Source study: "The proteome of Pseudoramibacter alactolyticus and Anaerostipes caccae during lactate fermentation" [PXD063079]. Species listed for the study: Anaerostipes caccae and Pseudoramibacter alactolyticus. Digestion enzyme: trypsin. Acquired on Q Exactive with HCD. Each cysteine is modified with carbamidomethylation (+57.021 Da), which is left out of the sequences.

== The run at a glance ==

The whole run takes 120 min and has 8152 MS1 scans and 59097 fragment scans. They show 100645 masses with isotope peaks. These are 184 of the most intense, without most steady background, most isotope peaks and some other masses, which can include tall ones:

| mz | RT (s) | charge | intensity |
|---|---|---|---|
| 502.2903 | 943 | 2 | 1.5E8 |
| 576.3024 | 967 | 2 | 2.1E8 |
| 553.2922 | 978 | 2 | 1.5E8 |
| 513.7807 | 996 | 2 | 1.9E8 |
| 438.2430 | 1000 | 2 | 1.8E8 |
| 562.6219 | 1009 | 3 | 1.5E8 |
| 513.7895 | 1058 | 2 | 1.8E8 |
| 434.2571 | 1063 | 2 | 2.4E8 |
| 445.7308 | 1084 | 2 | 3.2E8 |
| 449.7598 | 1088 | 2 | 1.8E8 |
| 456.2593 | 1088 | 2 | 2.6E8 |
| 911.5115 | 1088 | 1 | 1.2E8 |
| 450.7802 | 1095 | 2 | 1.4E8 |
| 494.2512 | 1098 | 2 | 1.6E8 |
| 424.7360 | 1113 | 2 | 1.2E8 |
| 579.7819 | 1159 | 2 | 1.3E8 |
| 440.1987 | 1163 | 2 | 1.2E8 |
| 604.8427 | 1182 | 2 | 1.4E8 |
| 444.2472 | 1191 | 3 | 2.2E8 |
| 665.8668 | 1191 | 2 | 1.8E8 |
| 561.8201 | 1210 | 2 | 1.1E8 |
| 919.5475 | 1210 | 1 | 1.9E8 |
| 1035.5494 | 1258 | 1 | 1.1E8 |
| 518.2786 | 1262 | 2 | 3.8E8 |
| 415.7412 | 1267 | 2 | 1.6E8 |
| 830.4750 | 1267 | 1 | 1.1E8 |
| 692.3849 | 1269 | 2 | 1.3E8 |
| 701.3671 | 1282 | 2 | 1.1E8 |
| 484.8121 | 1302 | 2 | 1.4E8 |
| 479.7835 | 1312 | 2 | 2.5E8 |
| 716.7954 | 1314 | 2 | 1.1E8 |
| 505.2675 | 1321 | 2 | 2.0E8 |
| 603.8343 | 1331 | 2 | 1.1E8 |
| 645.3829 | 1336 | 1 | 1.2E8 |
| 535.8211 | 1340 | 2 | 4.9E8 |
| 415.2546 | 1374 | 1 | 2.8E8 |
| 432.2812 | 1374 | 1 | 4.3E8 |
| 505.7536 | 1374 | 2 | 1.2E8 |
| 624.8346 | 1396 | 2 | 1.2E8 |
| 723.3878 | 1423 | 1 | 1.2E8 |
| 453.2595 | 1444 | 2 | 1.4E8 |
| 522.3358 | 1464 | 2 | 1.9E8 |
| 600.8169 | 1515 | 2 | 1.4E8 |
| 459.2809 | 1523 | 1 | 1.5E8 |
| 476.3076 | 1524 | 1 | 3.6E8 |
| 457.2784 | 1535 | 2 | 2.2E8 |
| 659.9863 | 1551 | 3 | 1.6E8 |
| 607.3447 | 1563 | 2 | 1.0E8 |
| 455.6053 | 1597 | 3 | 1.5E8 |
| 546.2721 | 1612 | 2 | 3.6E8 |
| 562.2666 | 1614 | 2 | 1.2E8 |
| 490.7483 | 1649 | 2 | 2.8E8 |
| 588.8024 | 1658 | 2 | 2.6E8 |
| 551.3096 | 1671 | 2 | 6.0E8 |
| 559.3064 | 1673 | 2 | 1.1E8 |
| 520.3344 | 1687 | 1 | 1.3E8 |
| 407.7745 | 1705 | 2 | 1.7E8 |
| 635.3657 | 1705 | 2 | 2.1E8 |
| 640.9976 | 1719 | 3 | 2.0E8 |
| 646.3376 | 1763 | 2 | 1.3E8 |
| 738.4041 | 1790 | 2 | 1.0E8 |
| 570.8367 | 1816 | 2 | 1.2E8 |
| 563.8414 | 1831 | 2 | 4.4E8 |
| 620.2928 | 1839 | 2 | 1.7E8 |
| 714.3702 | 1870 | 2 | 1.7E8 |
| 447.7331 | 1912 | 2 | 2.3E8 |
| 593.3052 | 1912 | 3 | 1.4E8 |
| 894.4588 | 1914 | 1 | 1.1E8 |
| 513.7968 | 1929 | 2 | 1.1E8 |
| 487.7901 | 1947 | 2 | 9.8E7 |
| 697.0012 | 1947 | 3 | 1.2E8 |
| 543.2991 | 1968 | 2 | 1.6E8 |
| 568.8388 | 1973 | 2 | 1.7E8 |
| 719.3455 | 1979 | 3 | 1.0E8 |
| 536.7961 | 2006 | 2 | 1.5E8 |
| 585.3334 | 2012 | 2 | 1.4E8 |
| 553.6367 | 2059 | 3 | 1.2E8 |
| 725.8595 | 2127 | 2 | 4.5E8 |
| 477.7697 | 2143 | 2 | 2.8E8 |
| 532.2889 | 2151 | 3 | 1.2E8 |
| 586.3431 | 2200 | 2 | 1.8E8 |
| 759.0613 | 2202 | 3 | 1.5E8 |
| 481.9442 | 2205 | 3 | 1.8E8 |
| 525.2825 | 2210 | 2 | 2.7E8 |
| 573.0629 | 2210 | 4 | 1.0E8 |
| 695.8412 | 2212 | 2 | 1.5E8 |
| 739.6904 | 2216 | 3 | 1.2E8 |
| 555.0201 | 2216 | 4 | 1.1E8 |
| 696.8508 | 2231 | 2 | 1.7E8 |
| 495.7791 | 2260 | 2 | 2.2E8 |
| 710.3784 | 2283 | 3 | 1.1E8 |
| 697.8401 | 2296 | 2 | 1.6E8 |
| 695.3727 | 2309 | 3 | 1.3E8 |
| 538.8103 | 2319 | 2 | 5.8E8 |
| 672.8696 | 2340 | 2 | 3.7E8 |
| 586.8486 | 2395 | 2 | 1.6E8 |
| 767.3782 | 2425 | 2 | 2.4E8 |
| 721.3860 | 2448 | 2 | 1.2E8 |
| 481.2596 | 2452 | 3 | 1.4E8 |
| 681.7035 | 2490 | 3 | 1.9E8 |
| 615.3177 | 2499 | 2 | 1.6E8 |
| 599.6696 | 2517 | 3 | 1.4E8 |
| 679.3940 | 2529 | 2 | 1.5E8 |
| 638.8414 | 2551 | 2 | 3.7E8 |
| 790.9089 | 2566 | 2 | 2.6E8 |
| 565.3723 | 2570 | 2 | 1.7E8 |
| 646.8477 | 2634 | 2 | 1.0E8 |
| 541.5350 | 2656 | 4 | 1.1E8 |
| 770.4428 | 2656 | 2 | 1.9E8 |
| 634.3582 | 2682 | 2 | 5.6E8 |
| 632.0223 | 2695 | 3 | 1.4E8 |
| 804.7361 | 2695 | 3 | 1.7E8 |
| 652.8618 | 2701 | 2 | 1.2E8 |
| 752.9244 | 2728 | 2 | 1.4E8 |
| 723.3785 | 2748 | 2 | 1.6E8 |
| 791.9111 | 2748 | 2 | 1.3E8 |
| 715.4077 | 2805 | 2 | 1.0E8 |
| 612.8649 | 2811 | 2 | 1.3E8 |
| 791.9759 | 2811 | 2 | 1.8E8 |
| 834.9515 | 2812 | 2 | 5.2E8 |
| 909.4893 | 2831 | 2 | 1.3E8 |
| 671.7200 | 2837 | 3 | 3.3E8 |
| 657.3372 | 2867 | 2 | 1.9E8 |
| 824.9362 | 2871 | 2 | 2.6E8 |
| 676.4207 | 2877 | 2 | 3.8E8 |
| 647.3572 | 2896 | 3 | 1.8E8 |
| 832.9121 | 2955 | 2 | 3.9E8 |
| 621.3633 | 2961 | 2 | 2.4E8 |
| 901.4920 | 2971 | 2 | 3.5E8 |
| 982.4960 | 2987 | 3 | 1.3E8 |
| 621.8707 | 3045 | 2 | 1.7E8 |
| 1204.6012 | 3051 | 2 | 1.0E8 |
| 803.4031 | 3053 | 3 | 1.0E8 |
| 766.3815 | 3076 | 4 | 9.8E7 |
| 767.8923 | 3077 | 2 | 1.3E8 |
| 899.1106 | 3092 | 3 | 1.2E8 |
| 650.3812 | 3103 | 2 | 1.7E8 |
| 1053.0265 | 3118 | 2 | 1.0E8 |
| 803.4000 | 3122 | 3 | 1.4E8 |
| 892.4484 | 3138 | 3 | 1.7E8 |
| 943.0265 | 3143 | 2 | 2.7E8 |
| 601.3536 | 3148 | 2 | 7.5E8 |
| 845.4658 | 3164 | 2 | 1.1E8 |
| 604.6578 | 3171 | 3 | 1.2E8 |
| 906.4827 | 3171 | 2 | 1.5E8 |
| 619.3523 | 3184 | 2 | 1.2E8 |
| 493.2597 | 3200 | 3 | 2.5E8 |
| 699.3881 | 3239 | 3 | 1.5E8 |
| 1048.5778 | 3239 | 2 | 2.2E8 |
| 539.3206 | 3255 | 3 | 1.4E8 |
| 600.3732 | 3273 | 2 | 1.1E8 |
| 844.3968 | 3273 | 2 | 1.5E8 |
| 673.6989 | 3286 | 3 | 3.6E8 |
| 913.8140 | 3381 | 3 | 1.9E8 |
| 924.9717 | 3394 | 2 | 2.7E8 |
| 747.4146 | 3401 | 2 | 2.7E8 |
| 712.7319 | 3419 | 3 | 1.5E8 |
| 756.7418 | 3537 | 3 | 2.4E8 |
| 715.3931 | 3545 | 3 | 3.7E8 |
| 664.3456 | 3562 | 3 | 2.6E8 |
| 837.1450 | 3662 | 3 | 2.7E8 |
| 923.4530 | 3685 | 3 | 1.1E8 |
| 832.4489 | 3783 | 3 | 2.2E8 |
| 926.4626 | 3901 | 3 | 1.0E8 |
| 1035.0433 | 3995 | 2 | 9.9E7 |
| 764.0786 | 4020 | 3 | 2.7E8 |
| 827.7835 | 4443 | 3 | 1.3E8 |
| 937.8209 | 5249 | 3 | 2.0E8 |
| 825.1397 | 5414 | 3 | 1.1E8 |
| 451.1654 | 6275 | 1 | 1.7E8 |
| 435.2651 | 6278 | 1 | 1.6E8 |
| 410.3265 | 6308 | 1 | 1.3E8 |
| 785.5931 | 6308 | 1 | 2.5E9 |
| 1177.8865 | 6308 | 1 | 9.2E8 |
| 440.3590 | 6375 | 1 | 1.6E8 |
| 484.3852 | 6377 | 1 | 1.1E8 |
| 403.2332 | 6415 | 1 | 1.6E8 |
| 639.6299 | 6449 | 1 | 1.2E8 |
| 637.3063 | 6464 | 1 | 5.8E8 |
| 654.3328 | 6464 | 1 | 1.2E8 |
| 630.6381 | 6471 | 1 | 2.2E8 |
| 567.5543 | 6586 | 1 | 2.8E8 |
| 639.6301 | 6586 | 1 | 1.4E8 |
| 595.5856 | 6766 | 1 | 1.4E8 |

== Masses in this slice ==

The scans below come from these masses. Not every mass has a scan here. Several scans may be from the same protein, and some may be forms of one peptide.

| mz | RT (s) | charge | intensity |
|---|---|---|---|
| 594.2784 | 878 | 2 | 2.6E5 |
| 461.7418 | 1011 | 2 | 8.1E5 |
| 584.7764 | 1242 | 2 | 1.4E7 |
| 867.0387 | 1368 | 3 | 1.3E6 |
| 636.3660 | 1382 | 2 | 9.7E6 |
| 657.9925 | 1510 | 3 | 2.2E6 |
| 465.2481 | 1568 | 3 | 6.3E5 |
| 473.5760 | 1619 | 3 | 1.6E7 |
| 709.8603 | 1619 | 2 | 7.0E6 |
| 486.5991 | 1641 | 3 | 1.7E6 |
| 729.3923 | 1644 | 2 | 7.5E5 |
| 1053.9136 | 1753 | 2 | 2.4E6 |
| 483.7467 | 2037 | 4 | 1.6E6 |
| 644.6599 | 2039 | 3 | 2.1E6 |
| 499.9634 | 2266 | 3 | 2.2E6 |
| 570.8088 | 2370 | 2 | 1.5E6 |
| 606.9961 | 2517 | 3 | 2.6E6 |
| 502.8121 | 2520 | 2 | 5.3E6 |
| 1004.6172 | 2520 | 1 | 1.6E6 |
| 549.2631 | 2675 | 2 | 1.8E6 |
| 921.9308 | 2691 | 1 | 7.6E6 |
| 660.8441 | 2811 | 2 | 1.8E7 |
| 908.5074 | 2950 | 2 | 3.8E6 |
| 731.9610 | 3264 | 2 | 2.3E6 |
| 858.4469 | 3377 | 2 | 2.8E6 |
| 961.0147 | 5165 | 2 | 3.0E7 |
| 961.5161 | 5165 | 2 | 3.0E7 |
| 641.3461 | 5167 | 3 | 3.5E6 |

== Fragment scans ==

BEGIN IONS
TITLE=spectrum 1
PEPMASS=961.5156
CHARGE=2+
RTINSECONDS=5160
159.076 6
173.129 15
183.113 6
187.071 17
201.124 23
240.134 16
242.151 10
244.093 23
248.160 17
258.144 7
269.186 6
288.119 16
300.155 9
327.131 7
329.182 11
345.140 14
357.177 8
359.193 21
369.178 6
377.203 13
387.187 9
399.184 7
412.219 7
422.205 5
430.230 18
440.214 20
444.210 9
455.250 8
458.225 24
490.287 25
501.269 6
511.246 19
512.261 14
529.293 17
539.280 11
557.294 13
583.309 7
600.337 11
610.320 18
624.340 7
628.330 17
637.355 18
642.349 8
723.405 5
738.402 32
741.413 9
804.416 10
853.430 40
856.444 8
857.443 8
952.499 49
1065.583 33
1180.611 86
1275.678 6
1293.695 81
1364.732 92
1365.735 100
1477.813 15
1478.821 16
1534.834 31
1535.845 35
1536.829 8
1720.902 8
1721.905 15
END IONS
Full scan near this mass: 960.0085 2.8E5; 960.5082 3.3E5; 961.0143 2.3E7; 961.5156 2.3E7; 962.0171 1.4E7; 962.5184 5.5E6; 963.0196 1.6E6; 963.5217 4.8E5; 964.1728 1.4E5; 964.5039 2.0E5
Assigned peaks: y2+ (248.160), y3+ (377.203), y4+ (490.287), y5+ (637.355), y6+ (738.402), y7+ (853.430), y8+ (952.499), y9+ (1065.583), y10+ (1180.611), y11+ (1293.695), y12+ (1364.732), y13+ (1477.813), y14+ (1534.834), y16+ (1720.902), b2+ (201.124), b3+ (258.144), b4+ (387.187), b5+ (444.210), b6+ (557.294), b7+ (628.330), b8+ (741.413), b9+ (856.444), y3-H2O+ (359.193), y11-H2O+ (1275.678), b2-H2O+ (183.113), b3-H2O+ (240.134), b4-H2O+ (369.178), b6-H2O+ (539.280), b7-H2O+ (610.320), b8-H2O+ (723.405), a2+ (173.129), a7+ (600.337), internal-TG (159.076), internal-GE (187.071), internal-GLA (242.151), internal-GEG (244.093), internal-TGE (288.119), internal-EGL (300.155), internal-TGEG (345.140), internal-GEGL (357.177), b9+ iso1 (857.443), y12+ iso1 (1365.735), y13+ iso1 (1478.821), y14+ iso1 (1535.845), y16+ iso1 (1721.905)
Peptide candidates:
  VTGEGLALDIVDTFLETK selected as M+1	0.99
From: Ribose-5-phosphate isomerase B (rpiB, B0MFN5, Anaerostipes caccae)

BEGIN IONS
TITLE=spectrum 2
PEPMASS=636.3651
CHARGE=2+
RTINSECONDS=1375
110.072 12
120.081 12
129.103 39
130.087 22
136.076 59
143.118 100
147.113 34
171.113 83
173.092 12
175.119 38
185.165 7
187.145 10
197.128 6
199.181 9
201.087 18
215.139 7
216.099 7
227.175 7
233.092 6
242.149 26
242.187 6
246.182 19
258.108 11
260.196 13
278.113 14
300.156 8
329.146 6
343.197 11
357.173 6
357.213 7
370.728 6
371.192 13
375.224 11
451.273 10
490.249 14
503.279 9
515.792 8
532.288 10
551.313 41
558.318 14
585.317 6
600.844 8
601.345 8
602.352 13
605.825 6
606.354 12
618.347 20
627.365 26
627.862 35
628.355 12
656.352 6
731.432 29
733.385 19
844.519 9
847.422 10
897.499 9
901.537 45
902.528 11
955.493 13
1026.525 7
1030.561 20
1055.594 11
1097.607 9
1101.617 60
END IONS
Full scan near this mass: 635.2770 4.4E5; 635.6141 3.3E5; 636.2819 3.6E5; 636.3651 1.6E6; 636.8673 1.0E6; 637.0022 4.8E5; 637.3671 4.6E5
Assigned peaks: y1+ (147.113), y2+ (246.182), y3+ (375.224), y4+ (490.249), y5+ (618.347), y6+ (731.432), y7+ (844.519), y8+ (901.537), y8++ (451.273), y9++ (515.792), y10+ (1101.617), y10++ (551.313), y11++ (600.844), b2+ (171.113), b3+ (242.149), b4+ (371.192), b9+ (897.499), y1-H2O+ (129.103), y1-NH3+ (130.087), y3-H2O+ (357.213), a2+ (143.118), a4+ (343.197), precursor-H2O++ (627.365), internal-AE-CO (173.092), internal-IL-CO (199.181), internal-AE (201.087), internal-IL (227.175), internal-LK (242.187), internal-AEG (258.108), internal-VAE (300.156), y11++ iso1 (601.345), precursor-H2O++ iso1 (627.862)
Peptide candidates:
  AVAEGILKDEVK	0.99
From: Ribose-5-phosphate isomerase B (rpiB, B0MFN5, Anaerostipes caccae)

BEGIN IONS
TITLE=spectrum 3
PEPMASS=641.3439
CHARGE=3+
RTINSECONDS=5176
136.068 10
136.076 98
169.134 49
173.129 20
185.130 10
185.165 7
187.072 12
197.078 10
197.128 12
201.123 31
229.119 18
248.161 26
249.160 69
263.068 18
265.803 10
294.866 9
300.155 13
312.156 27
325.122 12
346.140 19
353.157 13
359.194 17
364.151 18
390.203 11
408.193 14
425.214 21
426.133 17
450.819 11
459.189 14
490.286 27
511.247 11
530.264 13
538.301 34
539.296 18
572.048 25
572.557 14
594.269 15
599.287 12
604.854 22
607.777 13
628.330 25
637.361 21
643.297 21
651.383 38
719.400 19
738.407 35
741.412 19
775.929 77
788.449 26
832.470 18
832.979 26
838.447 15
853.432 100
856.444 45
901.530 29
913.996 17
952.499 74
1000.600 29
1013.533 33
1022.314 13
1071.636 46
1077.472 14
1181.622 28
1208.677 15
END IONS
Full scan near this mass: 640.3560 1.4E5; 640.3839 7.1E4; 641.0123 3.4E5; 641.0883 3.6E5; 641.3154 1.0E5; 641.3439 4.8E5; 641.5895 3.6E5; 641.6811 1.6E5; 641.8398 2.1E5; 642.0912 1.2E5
Assigned peaks: y2+ (248.161), y4+ (490.286), y5+ (637.361), y6+ (738.407), y7+ (853.432), y8+ (952.499), b2+ (201.123), b7+ (628.330), b8+ (741.412), b9+ (856.444), y3-H2O+ (359.194), a2+ (173.129), internal-EGL (300.155), internal-DTF-H2O (346.140), internal-DTF (364.151), internal-FLE (390.203)
Peptide candidates:
  VTGEGLALDIVDTFLETK selected as M+1	0.99
From: Ribose-5-phosphate isomerase B (rpiB, B0MFN5, Anaerostipes caccae)

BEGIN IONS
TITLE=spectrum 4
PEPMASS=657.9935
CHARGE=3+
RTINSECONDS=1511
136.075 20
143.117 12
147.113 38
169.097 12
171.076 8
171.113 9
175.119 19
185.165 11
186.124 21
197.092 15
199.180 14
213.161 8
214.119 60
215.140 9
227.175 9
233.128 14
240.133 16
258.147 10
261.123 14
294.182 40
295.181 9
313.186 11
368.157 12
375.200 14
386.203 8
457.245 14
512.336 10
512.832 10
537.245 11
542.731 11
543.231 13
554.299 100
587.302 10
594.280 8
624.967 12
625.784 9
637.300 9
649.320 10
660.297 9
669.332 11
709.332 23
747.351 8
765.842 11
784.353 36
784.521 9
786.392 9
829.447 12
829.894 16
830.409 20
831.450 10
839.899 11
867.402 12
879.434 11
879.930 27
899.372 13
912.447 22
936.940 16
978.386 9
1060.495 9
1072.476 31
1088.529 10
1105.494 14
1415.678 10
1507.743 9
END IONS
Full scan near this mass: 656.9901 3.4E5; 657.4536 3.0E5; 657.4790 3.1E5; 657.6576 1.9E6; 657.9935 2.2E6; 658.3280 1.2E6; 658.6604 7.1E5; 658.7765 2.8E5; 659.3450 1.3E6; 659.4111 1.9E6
Assigned peaks: y1+ (147.113), y2+ (294.182), y3+ (457.245), y4+ (554.299), y5+ (669.332), y6+ (784.353), y7+ (912.447), y8+ (1072.476), y12++ (765.842), y13++ (829.894), y14++ (879.434), b2+ (214.119), b3+ (313.186), b7+ (786.392), b12++ (709.332), b2-NH3+ (197.092), b3-H2O+ (295.181), a2+ (186.124), internal-TL (215.140), internal-PY-CO (233.128), internal-PY (261.123), imm. Y (136.075), y14++ iso1 (879.930)
Peptide candidates:
  VNVKDETLCKDDPYFK selected as M+1	0.99
From: PTS system maltose-specific EIICB component (glvC, B0MHX6, Anaerostipes caccae)

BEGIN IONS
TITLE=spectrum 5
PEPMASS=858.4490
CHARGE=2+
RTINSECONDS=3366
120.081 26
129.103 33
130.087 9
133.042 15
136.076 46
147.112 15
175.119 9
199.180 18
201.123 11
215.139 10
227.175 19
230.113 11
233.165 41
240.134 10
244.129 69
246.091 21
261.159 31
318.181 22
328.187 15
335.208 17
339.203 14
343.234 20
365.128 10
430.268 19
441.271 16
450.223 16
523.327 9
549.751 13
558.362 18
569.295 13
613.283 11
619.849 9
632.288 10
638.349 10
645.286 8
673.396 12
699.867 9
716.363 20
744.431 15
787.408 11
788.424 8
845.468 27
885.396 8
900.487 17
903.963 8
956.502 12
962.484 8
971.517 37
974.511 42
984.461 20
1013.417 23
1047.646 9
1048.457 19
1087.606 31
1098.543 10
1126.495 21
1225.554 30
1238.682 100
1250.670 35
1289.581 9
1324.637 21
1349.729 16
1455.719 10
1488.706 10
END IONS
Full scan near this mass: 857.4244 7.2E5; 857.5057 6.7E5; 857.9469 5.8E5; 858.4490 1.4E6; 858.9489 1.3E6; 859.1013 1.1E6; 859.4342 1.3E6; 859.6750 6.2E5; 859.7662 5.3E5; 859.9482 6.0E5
Assigned peaks: y1+ (147.112), y5+ (569.295), y6+ (716.363), y7+ (787.408), y8+ (900.487), y9+ (971.517), y12+ (1238.682), y12++ (619.849), y13++ (699.867), y14+ (1455.719), b2+ (261.159), b3+ (318.181), b6+ (632.288), y1-H2O+ (129.103), y1-NH3+ (130.087), y2-NH3+ (201.123), a2+ (233.165), internal-PGIA (339.203), internal-FGC (365.128), internal-PGIALA (523.327), imm. F (120.081), imm. C(cam) (133.042), imm. Y (136.076)
Peptide candidates:
  IFGCPGIALAFYSTAK	0.99
From: PTS system maltose-specific EIICB component (glvC, B0MHX6, Anaerostipes caccae)

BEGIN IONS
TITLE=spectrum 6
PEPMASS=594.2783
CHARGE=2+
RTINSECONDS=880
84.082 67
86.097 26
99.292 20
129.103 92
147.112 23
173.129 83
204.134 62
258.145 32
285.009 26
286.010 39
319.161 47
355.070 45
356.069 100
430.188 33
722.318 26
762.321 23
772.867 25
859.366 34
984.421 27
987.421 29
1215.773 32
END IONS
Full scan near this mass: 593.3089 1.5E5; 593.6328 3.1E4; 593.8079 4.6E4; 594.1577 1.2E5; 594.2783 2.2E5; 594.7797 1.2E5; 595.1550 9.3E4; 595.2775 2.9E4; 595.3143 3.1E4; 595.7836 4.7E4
Assigned peaks: y1+ (147.112), y2+ (204.134), y3+ (319.161), y7+ (722.318), y8+ (859.366), y8++ (430.188), y10+ (987.421), b3+ (258.145), b10+ (984.421), y1-H2O+ (129.103), a2+ (173.129), imm. K-NH3 (84.082), imm. L/I (86.097)
Peptide candidates:
  SIGAHGCSVN[Deamidated]GK	0.99
From: PTS system maltose-specific EIICB component (glvC, B0MHX6, Anaerostipes caccae)

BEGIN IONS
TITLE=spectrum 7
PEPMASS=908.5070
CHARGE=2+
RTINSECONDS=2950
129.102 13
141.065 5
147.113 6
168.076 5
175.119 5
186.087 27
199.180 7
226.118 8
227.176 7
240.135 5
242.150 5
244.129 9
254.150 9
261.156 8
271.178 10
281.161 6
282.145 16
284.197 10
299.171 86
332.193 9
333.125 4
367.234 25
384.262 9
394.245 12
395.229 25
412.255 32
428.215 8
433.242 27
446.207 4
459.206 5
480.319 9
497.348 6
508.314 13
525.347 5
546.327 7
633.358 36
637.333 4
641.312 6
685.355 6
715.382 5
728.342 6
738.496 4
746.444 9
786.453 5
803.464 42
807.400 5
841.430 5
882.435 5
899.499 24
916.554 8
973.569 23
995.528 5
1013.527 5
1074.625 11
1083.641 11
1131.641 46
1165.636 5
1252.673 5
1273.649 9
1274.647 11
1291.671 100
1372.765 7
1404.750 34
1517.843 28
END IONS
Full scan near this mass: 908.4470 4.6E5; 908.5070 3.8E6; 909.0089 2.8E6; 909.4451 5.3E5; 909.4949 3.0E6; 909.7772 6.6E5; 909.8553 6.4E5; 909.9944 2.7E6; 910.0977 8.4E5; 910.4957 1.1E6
Assigned peaks: y1+ (147.113), y2+ (261.156), y3+ (332.193), y4+ (433.242), y5+ (546.327), y6+ (633.358), y7+ (746.444), y8+ (803.464), y9+ (916.554), y10+ (973.569), y11+ (1074.625), y12+ (1131.641), y13+ (1291.671), y14+ (1404.750), y15+ (1517.843), b2+ (186.087), b3+ (299.171), b4+ (412.255), b5+ (525.347), y1-H2O+ (129.102), y2-NH3+ (244.129), y13-H2O+ (1273.649), y13-NH3+ (1274.647), y13-H2O++ (637.333), b2-H2O+ (168.076), b3-H2O+ (281.161), b3-NH3+ (282.145), b4-H2O+ (394.245), b4-NH3+ (395.229), b5-NH3+ (508.314), b10-H2O+ (995.528), b12-H2O+ (1165.636), b13-H2O+ (1252.673), a3+ (271.178), a4+ (384.262), a5+ (497.348), precursor-H2O++ (899.499), internal-IL-CO (199.180), internal-IL (227.176), internal-GIL (284.197)
Peptide candidates:
  QGILICGTGIGISITANK	0.99
From: Ribose-5-phosphate isomerase B (rpiB, B0MFN5, Anaerostipes caccae)
Further peaks fit a co-eluting peptide: M[Oxidation]GGALSTTPAADLGSIVIK (2+, m/z 909.49): b4+ (333.125), b5+ (446.207), y11+ (1083.641), y14+ (1372.765)

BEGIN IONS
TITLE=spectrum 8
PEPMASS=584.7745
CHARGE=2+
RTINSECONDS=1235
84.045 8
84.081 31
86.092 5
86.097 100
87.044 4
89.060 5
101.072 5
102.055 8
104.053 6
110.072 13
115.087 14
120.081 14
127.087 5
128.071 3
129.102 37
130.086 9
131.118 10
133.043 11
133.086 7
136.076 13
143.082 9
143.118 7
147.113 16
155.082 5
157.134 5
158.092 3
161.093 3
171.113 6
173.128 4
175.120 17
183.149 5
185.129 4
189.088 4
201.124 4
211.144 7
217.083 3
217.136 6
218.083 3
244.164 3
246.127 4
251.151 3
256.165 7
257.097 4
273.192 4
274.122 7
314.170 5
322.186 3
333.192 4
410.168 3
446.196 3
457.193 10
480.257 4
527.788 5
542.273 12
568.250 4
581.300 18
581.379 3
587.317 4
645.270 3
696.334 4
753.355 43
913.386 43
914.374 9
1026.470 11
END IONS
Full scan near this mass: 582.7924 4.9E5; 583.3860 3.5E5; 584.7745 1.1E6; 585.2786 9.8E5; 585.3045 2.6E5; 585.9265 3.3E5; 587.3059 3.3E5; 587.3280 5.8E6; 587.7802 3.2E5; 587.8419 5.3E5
Assigned peaks: y1+ (175.120), y3+ (333.192), y4+ (480.257), y5+ (581.300), y6+ (696.334), y7+ (753.355), y8+ (913.386), y8++ (457.193), y9+ (1026.470), b2+ (143.082), b3+ (256.165), y1-NH3+ (158.092), a2+ (115.087), internal-AL-CO (157.134), internal-AL (185.129), internal-DT-CO (189.088), internal-DT (217.083), internal-LC-CO (246.127), internal-LC (274.122), imm. L/I (86.097), imm. F (120.081), imm. C(cam) (133.043)
Peptide candidates:
  AALCGDTFSAR	0.99
From: Ribose-5-phosphate isomerase B (rpiB, B0MFN5, Anaerostipes caccae)

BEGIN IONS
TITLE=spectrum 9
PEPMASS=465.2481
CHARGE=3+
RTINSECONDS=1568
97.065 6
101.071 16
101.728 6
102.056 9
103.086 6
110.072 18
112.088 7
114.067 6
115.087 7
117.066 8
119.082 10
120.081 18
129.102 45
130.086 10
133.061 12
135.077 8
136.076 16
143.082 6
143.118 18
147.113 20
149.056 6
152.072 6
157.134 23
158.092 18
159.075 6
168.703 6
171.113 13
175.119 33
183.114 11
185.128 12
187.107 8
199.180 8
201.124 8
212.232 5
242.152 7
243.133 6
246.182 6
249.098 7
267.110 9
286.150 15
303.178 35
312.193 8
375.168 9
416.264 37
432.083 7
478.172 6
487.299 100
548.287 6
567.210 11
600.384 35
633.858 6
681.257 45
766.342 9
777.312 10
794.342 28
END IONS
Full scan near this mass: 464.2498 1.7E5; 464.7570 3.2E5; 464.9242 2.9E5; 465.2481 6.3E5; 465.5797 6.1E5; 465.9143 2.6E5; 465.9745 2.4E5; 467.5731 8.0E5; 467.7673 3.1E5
Assigned peaks: y1+ (175.119), y3+ (303.178), y4+ (416.264), y5+ (487.299), y6+ (600.384), b2+ (267.110), b5+ (567.210), b6+ (681.257), b7+ (794.342), y1-NH3+ (158.092), y3-NH3+ (286.150), b2-H2O+ (249.098), b4-H2O+ (478.172), b7-NH3+ (777.312), a1+ (102.056), internal-LG-CO (143.118), internal-LA-CO (157.134), internal-LG (171.113), internal-LA (185.128), internal-ALG (242.152), imm. H (110.072), imm. R-NH3 (112.088)
Peptide candidates:
  EHNN[Deamidated]ANILALGAR	0.50
  EHN[Deamidated]NANILALGAR	0.40
  EHNNAN[Deamidated]ILALGAR	0.10
Localization is not certain.
From: Ribose-5-phosphate isomerase B (rpiB, B0MFN5, Anaerostipes caccae)

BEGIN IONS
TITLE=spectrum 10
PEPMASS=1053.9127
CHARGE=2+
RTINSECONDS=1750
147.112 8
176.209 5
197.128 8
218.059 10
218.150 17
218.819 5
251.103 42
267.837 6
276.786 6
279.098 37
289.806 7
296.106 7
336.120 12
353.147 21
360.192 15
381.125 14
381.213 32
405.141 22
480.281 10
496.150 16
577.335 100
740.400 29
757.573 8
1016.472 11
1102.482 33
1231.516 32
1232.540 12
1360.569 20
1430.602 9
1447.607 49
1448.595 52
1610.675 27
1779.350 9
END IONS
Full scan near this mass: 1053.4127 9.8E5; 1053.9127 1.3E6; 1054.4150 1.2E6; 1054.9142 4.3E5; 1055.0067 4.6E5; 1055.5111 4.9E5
Assigned peaks: y1+ (147.112), y2+ (218.150), y3+ (381.213), y4+ (480.281), y5+ (577.335), y6+ (740.400), y9+ (1102.482), y11+ (1360.569), y12+ (1447.607), y13+ (1610.675), b2+ (279.098), b3+ (336.120), b4+ (496.150), a2+ (251.103), internal-PV (197.128), internal-GC (218.059), internal-YPV (360.192), internal-YGC (381.125)
Peptide candidates:
  DYGCYSEESCDYPVYAK selected as M+1	0.99
From: Ribose-5-phosphate isomerase B (rpiB, B0MFN5, Anaerostipes caccae)

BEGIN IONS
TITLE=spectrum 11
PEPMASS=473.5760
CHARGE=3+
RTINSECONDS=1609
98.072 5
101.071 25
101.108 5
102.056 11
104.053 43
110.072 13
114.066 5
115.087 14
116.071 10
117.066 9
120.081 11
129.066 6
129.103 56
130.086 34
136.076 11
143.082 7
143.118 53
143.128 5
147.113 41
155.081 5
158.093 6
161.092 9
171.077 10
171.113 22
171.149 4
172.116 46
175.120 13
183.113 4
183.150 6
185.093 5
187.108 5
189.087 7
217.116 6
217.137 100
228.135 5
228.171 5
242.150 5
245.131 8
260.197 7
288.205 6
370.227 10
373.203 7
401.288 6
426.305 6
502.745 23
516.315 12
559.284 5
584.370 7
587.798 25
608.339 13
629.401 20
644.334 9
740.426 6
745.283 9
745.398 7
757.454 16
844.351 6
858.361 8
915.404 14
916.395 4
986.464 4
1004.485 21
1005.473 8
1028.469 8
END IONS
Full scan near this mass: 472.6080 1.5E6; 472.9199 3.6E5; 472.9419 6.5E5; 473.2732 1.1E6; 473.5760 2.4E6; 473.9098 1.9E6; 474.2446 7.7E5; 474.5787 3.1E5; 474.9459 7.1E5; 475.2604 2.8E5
Assigned peaks: y1+ (147.113), y2+ (260.197), y6+ (608.339), y7+ (745.398), y7++ (373.203), y10+ (1004.485), y10++ (502.745), y12++ (587.798), y13++ (644.334), b2+ (245.131), b6+ (559.284), y1-H2O+ (129.103), y1-NH3+ (130.086), y10-H2O+ (986.464), a2+ (217.137), internal-IG-CO (143.118), internal-IG (171.113), internal-GIG (228.135), imm. K (101.108), imm. M (104.053), imm. H (110.072), imm. Y (136.076)
Peptide candidates:
  MIGIGSDHGGYALK	0.99
From: Ribose-5-phosphate isomerase B (rpiB, B0MFN5, Anaerostipes caccae)

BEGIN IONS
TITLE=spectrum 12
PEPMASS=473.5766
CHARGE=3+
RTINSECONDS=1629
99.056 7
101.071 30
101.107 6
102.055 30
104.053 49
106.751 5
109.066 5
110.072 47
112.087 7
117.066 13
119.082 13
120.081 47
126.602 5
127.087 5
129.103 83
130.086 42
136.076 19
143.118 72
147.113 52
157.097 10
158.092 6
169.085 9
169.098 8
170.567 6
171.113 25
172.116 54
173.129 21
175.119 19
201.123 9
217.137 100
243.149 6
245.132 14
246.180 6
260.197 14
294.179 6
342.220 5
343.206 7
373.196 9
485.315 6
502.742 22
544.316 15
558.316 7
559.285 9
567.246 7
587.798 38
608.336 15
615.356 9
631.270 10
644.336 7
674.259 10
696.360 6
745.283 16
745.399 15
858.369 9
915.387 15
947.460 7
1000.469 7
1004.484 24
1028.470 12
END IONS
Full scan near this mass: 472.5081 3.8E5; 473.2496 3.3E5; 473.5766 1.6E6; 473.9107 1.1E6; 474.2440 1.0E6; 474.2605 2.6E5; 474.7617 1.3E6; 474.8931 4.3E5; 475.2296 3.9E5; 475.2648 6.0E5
The same precursor as scan 11 and at about the same time. The peaks in common include that scan's y2+, y6+, y7+, y7++, y10+, y10++, y12++ and y13++.
Assigned peaks: y1+ (147.113), y2+ (260.197), y6+ (608.336), y7+ (745.399), y7++ (373.196), y9+ (947.460), y10+ (1004.484), y10++ (502.742), y12++ (587.798), y13++ (644.336), b2+ (245.132), b6+ (559.285), y1-H2O+ (129.103), y1-NH3+ (130.086), a2+ (217.137), internal-IG-CO (143.118), internal-IG (171.113), imm. K (101.107), imm. M (104.053), imm. H (110.072), imm. Y (136.076)
Peptide candidates:
  MIGIGSDHGGYALK	0.99
From: Ribose-5-phosphate isomerase B (rpiB, B0MFN5, Anaerostipes caccae)

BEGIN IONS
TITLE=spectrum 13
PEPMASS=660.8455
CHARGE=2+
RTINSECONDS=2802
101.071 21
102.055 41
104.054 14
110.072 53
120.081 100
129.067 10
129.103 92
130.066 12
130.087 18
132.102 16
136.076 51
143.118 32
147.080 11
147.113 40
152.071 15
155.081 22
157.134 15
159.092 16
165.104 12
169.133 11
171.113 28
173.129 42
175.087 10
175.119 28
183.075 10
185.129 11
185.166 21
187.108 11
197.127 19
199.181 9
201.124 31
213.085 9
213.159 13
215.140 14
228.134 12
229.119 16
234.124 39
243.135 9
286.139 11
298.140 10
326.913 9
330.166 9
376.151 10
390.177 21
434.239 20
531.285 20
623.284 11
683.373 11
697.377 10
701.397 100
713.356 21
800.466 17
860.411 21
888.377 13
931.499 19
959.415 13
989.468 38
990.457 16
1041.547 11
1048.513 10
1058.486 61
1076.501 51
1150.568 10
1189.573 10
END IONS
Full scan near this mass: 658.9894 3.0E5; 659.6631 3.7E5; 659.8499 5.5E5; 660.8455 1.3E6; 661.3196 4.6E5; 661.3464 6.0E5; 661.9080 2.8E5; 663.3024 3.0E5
Assigned peaks: y1+ (132.102), y10+ (1150.568), b2+ (171.113), b3+ (228.134), b7+ (713.356), b9+ (989.468), b10+ (1076.501), b11+ (1189.573), b10-H2O+ (1058.486), a2+ (143.118), internal-ESL (330.166), imm. E (102.055), imm. F (120.081)
Peptide candidates:
  VAGVRDDFESLL	0.99
From: PTS system maltose-specific EIICB component (glvC, B0MHX6, Anaerostipes caccae)

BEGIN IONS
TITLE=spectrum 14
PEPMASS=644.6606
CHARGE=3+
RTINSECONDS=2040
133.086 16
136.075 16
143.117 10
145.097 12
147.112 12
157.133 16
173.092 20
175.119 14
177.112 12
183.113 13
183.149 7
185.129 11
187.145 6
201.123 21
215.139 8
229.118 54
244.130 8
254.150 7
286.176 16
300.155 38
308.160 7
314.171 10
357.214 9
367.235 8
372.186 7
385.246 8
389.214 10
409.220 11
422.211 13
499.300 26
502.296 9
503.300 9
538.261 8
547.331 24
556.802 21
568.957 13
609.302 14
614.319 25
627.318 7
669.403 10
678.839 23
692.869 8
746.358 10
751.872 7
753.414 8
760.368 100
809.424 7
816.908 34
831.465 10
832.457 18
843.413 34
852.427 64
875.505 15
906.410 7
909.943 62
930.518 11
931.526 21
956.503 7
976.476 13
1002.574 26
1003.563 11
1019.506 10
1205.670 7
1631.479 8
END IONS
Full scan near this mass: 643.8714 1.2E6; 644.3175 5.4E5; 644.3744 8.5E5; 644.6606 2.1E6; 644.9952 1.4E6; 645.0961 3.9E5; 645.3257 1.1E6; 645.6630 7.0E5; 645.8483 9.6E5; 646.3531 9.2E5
Assigned peaks: y1+ (175.119), y3+ (409.220), y4+ (538.261), y5+ (609.302), y6+ (746.358), y7+ (843.413), y7++ (422.211), y8+ (956.503), y9++ (556.802), y10++ (614.319), y11++ (678.839), y12++ (760.368), y13++ (816.908), y14++ (852.427), y15++ (909.943), b2+ (229.118), b3+ (300.155), b8+ (976.476), a2+ (201.123), internal-AL-CO (157.133), internal-AL (185.129), imm. Y (136.075)
Peptide candidates:
  LDALYEDRIPHAEFSR	0.99
From: Uncharacterized protein (ANACAC_01049, B0MBM8, Anaerostipes caccae)
Further peaks fit a co-eluting peptide: TAIAVDTIINQK (2+, m/z 643.87): y1+ (147.112), b2+ (173.092), b3+ (286.176), b4+ (357.214), y3+ (389.214), y4+ (502.296)

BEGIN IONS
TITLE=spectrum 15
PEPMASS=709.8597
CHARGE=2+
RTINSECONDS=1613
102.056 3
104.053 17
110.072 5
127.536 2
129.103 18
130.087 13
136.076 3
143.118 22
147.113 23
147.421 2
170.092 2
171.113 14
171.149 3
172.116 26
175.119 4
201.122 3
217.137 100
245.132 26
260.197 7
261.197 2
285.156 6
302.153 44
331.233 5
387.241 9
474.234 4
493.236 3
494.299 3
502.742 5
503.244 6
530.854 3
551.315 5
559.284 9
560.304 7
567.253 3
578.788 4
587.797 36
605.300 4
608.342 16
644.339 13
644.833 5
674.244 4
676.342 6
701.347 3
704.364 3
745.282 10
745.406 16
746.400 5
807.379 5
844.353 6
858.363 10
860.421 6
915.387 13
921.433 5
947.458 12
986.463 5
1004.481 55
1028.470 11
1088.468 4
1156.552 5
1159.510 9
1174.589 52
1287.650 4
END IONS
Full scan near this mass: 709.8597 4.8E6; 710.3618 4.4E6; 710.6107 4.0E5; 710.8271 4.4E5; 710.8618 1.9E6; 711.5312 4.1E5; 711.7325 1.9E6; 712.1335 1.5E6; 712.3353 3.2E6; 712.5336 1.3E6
Same neutral mass as scan 11, at another charge and at about the same time. Recurring here: scan 11's y1+, y2+, y6+, y7+, y10+, y10++, y12++ and y13++.
Assigned peaks: y1+ (147.113), y2+ (260.197), y3+ (331.233), y4+ (494.299), y5+ (551.315), y6+ (608.342), y7+ (745.406), y8+ (860.421), y9+ (947.458), y9++ (474.234), y10+ (1004.481), y10++ (502.742), y12+ (1174.589), y12++ (587.797), y13+ (1287.650), y13++ (644.339), b2+ (245.132), b3+ (302.153), b6+ (559.284), b11+ (1088.468), b12+ (1159.510), y1-H2O+ (129.103), y1-NH3+ (130.087), y10-H2O+ (986.463), y12-H2O++ (578.788), a2+ (217.137), precursor-NH3++ (701.347), internal-IG-CO (143.118), internal-IG (171.113), imm. M (104.053), imm. H (110.072), imm. Y (136.076)
Peptide candidates:
  MIGIGSDHGGYALK	0.99
From: Ribose-5-phosphate isomerase B (rpiB, B0MFN5, Anaerostipes caccae)

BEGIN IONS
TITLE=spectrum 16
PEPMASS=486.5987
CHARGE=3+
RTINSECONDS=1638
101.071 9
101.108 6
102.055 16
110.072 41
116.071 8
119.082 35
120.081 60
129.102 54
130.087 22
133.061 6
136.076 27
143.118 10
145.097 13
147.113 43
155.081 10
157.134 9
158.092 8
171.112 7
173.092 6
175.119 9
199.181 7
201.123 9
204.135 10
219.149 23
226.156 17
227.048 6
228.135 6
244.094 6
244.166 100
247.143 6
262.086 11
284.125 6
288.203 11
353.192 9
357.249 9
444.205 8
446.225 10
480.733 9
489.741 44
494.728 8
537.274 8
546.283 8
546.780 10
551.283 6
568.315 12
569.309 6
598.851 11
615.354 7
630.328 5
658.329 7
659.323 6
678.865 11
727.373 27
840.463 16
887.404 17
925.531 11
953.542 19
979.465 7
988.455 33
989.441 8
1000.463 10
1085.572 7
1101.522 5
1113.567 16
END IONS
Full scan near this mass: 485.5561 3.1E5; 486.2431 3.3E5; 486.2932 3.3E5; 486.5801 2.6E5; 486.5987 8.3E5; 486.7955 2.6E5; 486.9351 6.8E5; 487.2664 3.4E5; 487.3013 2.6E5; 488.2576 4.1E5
Assigned peaks: y1+ (147.113), y2+ (244.166), y3+ (357.249), y10++ (598.851), y11++ (678.865), b2+ (262.086), b5+ (630.328), b8+ (988.455), b8++ (494.728), b9+ (1101.522), y1-H2O+ (129.102), y1-NH3+ (130.087), y2-H2O+ (226.156), imm. K (101.108), imm. E (102.055)
Peptide candidates:
  TCLRVENDIIPK	0.99
From: Uncharacterized protein (ANACAC_01049, B0MBM8, Anaerostipes caccae)

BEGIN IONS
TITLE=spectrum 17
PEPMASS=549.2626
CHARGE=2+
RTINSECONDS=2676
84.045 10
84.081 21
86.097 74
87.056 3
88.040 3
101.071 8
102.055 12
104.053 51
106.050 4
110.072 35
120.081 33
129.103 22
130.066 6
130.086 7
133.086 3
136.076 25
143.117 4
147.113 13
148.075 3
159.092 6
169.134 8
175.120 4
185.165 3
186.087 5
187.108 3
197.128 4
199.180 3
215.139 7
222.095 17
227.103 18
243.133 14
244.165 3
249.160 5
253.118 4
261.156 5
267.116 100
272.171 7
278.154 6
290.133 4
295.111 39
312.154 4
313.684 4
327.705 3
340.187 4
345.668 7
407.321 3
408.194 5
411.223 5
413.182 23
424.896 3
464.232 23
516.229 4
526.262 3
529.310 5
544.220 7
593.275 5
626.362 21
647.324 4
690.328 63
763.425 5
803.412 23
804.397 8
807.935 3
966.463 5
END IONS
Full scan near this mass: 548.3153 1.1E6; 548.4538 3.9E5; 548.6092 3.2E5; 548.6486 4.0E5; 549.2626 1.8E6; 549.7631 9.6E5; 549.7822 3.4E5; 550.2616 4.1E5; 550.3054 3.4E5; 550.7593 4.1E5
Assigned peaks: y1+ (147.113), y2+ (278.154), y3+ (464.232), y4+ (593.275), y5+ (690.328), y5++ (345.668), y6+ (803.412), b2+ (295.111), b3+ (408.194), y1-H2O+ (129.103), y1-NH3+ (130.086), a2+ (267.116), internal-PE (227.103), internal-LPE (340.187), internal-PEW (413.182), internal-LPEW (526.262), internal-PEWM (544.220), imm. E-H2O (84.045), imm. K-NH3 (84.081), imm. L/I (86.097), imm. E (102.055), imm. M (104.053), imm. Y (136.076), imm. W (159.092)
Peptide candidates:
  MYLPEWMK	0.99
From: ABC transporter, ATP-binding protein (ANACAC_00926, B0MBY3, Anaerostipes caccae)

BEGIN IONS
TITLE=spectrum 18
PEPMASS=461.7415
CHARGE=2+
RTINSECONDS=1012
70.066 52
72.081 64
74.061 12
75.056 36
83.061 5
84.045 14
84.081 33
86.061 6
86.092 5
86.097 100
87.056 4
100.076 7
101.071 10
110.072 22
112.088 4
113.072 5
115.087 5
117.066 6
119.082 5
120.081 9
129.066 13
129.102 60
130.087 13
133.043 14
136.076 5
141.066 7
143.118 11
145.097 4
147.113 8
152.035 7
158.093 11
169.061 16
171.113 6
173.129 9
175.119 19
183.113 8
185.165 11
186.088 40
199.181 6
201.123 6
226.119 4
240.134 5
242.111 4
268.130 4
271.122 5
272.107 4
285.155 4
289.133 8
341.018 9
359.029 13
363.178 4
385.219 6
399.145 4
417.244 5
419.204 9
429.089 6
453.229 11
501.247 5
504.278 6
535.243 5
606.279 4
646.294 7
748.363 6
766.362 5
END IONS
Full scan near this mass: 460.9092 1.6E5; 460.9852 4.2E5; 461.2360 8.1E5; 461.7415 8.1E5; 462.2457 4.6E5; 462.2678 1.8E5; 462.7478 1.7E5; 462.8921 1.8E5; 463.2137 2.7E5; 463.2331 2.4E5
Assigned peaks: y1+ (175.119), y3+ (417.244), y4+ (504.278), b3+ (419.204), b6+ (748.363), y1-NH3+ (158.093), precursor-NH3++ (453.229), imm. E-H2O (84.045), imm. L/I (86.097), imm. R-NH3 (112.088), imm. F (120.081)
Peptide candidates:
  RFDSLER	0.90
From: Uncharacterized protein (ANACAC_01049, B0MBM8, Anaerostipes caccae)

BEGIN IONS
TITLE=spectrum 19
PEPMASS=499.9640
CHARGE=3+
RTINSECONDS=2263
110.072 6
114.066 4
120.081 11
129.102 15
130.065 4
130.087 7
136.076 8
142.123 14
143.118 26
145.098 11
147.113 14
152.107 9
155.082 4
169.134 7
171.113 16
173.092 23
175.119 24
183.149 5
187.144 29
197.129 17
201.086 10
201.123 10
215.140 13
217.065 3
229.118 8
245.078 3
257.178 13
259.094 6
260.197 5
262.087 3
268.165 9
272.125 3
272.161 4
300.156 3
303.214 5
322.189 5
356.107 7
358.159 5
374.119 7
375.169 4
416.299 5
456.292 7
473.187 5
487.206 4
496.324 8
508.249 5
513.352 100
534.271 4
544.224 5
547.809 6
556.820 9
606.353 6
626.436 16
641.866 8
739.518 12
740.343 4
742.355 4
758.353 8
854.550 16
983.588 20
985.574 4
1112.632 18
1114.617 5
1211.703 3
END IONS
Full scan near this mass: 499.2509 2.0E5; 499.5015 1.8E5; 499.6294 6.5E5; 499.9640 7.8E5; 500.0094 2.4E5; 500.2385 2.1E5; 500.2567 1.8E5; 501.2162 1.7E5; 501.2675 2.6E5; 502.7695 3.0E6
Assigned peaks: y1+ (175.119), y2+ (303.214), y3+ (416.299), y4+ (513.352), y4++ (257.178), y5+ (626.436), y6+ (739.518), y7+ (854.550), y8+ (983.588), y9+ (1112.632), y9++ (556.820), y10+ (1211.703), y10++ (606.353), y11++ (641.866), b2+ (215.140), b7+ (758.353), y4-NH3+ (496.324), y9-H2O++ (547.809), b2-H2O+ (197.129), b3-H2O+ (268.165), b7-H2O+ (740.343), a2+ (187.144), internal-AV-CO (143.118), internal-TA-CO (145.098), internal-TA-H2O (155.082), internal-AV (171.113), internal-TA (173.092), internal-VE-CO (201.123), internal-VE (229.118), internal-ED (245.078), internal-EE (259.094), internal-TAV (272.161), internal-AVE (300.156), internal-EED-H2O (356.107), internal-VEE (358.159), internal-EED (374.119), internal-VEED (473.187), internal-EEDL (487.206)
Peptide candidates:
  LTAVEEDLIPIKR selected as M+1	0.99
From: Uncharacterized protein (ANACAC_01049, B0MBM8, Anaerostipes caccae)

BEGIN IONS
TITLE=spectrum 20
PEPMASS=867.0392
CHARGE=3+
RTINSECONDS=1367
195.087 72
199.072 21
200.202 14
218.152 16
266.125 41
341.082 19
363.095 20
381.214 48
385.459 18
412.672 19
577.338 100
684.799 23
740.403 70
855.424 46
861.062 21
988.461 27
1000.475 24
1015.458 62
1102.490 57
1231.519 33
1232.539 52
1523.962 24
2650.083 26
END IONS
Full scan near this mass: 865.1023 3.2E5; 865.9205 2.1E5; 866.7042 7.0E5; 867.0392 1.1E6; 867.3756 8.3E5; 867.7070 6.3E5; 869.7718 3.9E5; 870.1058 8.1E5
Assigned peaks: y2+ (218.152), y3+ (381.214), y5+ (577.338), y6+ (740.403), y7+ (855.424), y8+ (1015.458), y9+ (1102.490), y10+ (1231.519), b2+ (195.087), b3+ (266.125), internal-SCD (363.095)
Peptide candidates:
  GHAVKDYGCYSEESCDYPVYAK selected as M+1	0.90
From: Ribose-5-phosphate isomerase B (rpiB, B0MFN5, Anaerostipes caccae)

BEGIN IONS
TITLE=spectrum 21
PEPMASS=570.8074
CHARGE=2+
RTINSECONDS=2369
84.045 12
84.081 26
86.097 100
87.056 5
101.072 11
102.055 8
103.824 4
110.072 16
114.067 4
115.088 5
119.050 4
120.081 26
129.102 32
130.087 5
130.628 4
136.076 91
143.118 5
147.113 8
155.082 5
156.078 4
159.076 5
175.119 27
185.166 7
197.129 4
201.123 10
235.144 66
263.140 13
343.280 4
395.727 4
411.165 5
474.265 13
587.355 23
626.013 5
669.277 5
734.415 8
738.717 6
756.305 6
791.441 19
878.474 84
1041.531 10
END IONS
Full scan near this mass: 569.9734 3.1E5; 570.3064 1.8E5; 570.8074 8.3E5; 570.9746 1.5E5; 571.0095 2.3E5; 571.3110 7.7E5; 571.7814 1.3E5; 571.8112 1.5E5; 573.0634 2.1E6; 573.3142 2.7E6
Assigned peaks: y1+ (175.119), y4+ (474.265), y5+ (587.355), y6+ (734.415), y7+ (791.441), y8+ (878.474), y9+ (1041.531), b2+ (263.140), a2+ (235.144), imm. L/I (86.097), imm. F (120.081), imm. Y (136.076)
Peptide candidates:
  VYSGFLALDR	0.99
From: ABC transporter, ATP-binding protein (ANACAC_00926, B0MBY3, Anaerostipes caccae)

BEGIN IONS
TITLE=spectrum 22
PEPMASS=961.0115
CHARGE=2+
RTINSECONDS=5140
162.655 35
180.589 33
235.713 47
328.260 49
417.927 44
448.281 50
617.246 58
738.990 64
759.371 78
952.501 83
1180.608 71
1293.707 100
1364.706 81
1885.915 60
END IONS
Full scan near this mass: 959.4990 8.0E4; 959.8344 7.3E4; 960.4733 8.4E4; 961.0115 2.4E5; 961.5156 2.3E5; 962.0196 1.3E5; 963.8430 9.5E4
Assigned peaks: y8+ (952.501), y10+ (1180.608), y11+ (1293.707), y12+ (1364.706)
Peptide candidates:
  VTGEGLALDIVDTFLETK	0.60
From: Ribose-5-phosphate isomerase B (rpiB, B0MFN5, Anaerostipes caccae), if the peptide is right

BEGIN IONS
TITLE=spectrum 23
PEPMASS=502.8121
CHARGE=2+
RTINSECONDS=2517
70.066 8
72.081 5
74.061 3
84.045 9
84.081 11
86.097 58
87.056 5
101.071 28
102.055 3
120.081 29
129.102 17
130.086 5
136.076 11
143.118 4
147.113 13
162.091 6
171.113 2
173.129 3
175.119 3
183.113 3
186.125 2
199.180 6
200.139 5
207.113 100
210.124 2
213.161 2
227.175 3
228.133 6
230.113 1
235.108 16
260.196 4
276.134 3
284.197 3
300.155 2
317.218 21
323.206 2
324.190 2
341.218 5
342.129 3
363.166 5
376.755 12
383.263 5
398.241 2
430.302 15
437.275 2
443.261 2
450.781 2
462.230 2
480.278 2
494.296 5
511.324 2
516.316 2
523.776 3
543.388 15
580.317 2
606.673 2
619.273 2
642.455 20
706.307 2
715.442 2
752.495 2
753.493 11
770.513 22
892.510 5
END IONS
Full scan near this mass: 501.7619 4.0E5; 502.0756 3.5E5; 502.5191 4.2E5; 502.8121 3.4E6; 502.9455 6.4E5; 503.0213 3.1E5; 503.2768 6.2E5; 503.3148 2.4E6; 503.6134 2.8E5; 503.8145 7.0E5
Assigned peaks: y1+ (147.113), y2+ (260.196), y3+ (317.218), y4+ (430.302), y5+ (543.388), y6+ (642.455), y7+ (770.513), b2+ (235.108), b3+ (363.166), b4+ (462.230), y1-H2O+ (129.102), y1-NH3+ (130.086), y7-NH3+ (753.493), y8-NH3++ (450.781), a2+ (207.113), precursor-NH3++ (494.296), internal-IG-CO (143.118), internal-IG (171.113), internal-II-CO (199.180), internal-QV-CO (200.139), internal-VI (213.161), internal-II (227.175), internal-QV (228.133), internal-FQ (276.134), internal-IIG (284.197), internal-QVI (341.218), internal-VIIG (383.263), imm. V (72.081), imm. Q-NH3 (84.045), imm. K-NH3 (84.081), imm. L/I (86.097), imm. Q (101.071), imm. F (120.081)
Peptide candidates:
  SFQVIIGLK	0.99
From: PTS system maltose-specific EIICB component (glvC, B0MHX6, Anaerostipes caccae)

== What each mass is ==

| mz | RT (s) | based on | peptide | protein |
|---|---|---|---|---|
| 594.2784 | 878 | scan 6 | SIGAHGCSVN[Deamidated]GK | glvC |
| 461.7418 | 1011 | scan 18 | RFDSLER | Uncharacterized protein (B0MBM8) |
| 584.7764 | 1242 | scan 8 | AALCGDTFSAR | rpiB |
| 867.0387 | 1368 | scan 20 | GHAVKDYGCYSEESCDYPVYAK selected as M+1 | rpiB |
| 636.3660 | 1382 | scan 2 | AVAEGILKDEVK | rpiB |
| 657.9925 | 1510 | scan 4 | VNVKDETLCKDDPYFK selected as M+1 | glvC |
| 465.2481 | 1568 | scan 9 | EHNN[Deamidated]ANILALGAR (site uncertain) | rpiB |
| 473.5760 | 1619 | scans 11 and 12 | MIGIGSDHGGYALK | rpiB |
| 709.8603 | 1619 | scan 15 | MIGIGSDHGGYALK | rpiB |
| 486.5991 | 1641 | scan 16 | TCLRVENDIIPK | Uncharacterized protein (B0MBM8) |
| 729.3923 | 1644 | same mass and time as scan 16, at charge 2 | TCLRVENDIIPK | Uncharacterized protein (B0MBM8) |
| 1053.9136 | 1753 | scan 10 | DYGCYSEESCDYPVYAK selected as M+1 | rpiB |
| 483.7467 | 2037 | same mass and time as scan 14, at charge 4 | LDALYEDRIPHAEFSR | Uncharacterized protein (B0MBM8) |
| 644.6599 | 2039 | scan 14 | LDALYEDRIPHAEFSR | Uncharacterized protein (B0MBM8) |
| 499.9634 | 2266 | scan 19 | LTAVEEDLIPIKR selected as M+1 | Uncharacterized protein (B0MBM8) |
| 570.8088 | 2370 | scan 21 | VYSGFLALDR | ABC transporter, ATP-binding protein (B0MBY3) |
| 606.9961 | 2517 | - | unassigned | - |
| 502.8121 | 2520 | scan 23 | SFQVIIGLK | glvC |
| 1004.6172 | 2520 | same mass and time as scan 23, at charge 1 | SFQVIIGLK | glvC |
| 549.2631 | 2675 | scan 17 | MYLPEWMK | ABC transporter, ATP-binding protein (B0MBY3) |
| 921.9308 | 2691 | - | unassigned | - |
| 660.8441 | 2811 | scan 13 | VAGVRDDFESLL | glvC |
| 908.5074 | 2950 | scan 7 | QGILICGTGIGISITANK | rpiB |
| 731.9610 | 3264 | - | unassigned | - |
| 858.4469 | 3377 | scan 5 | IFGCPGIALAFYSTAK | glvC |
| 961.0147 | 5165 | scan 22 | VTGEGLALDIVDTFLETK (uncertain) | rpiB, if the peptide is right |
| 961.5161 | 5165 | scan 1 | VTGEGLALDIVDTFLETK selected as M+1 | rpiB |
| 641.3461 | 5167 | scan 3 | VTGEGLALDIVDTFLETK selected as M+1 | rpiB |

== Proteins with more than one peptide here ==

- Scans 1, 2, 3, 7, 8, 9, 10, 11, 12, 15 and 20: 8 peptides of Ribose-5-phosphate isomerase B (rpiB, B0MFN5, Anaerostipes caccae). These scans cover residues 132-145, 156-207, 213-223 and 227-257 of its 273 residues. Scan 22 may belong here too.
- Scans 4, 5, 6, 13 and 23: 5 peptides of PTS system maltose-specific EIICB component (glvC, B0MHX6, Anaerostipes caccae). These scans cover residues 284-299 and 470-518 of its 518 residues.
- Scans 14, 16, 18 and 19: 4 peptides of Uncharacterized protein (ANACAC_01049, B0MBM8, Anaerostipes caccae). These scans cover residues 35-41 and 50-90 of its 123 residues.
- Scans 17 and 21: 2 peptides of ABC transporter, ATP-binding protein (ANACAC_00926, B0MBY3, Anaerostipes caccae). These scans cover residues 18-27 and 88-95 of its 237 residues.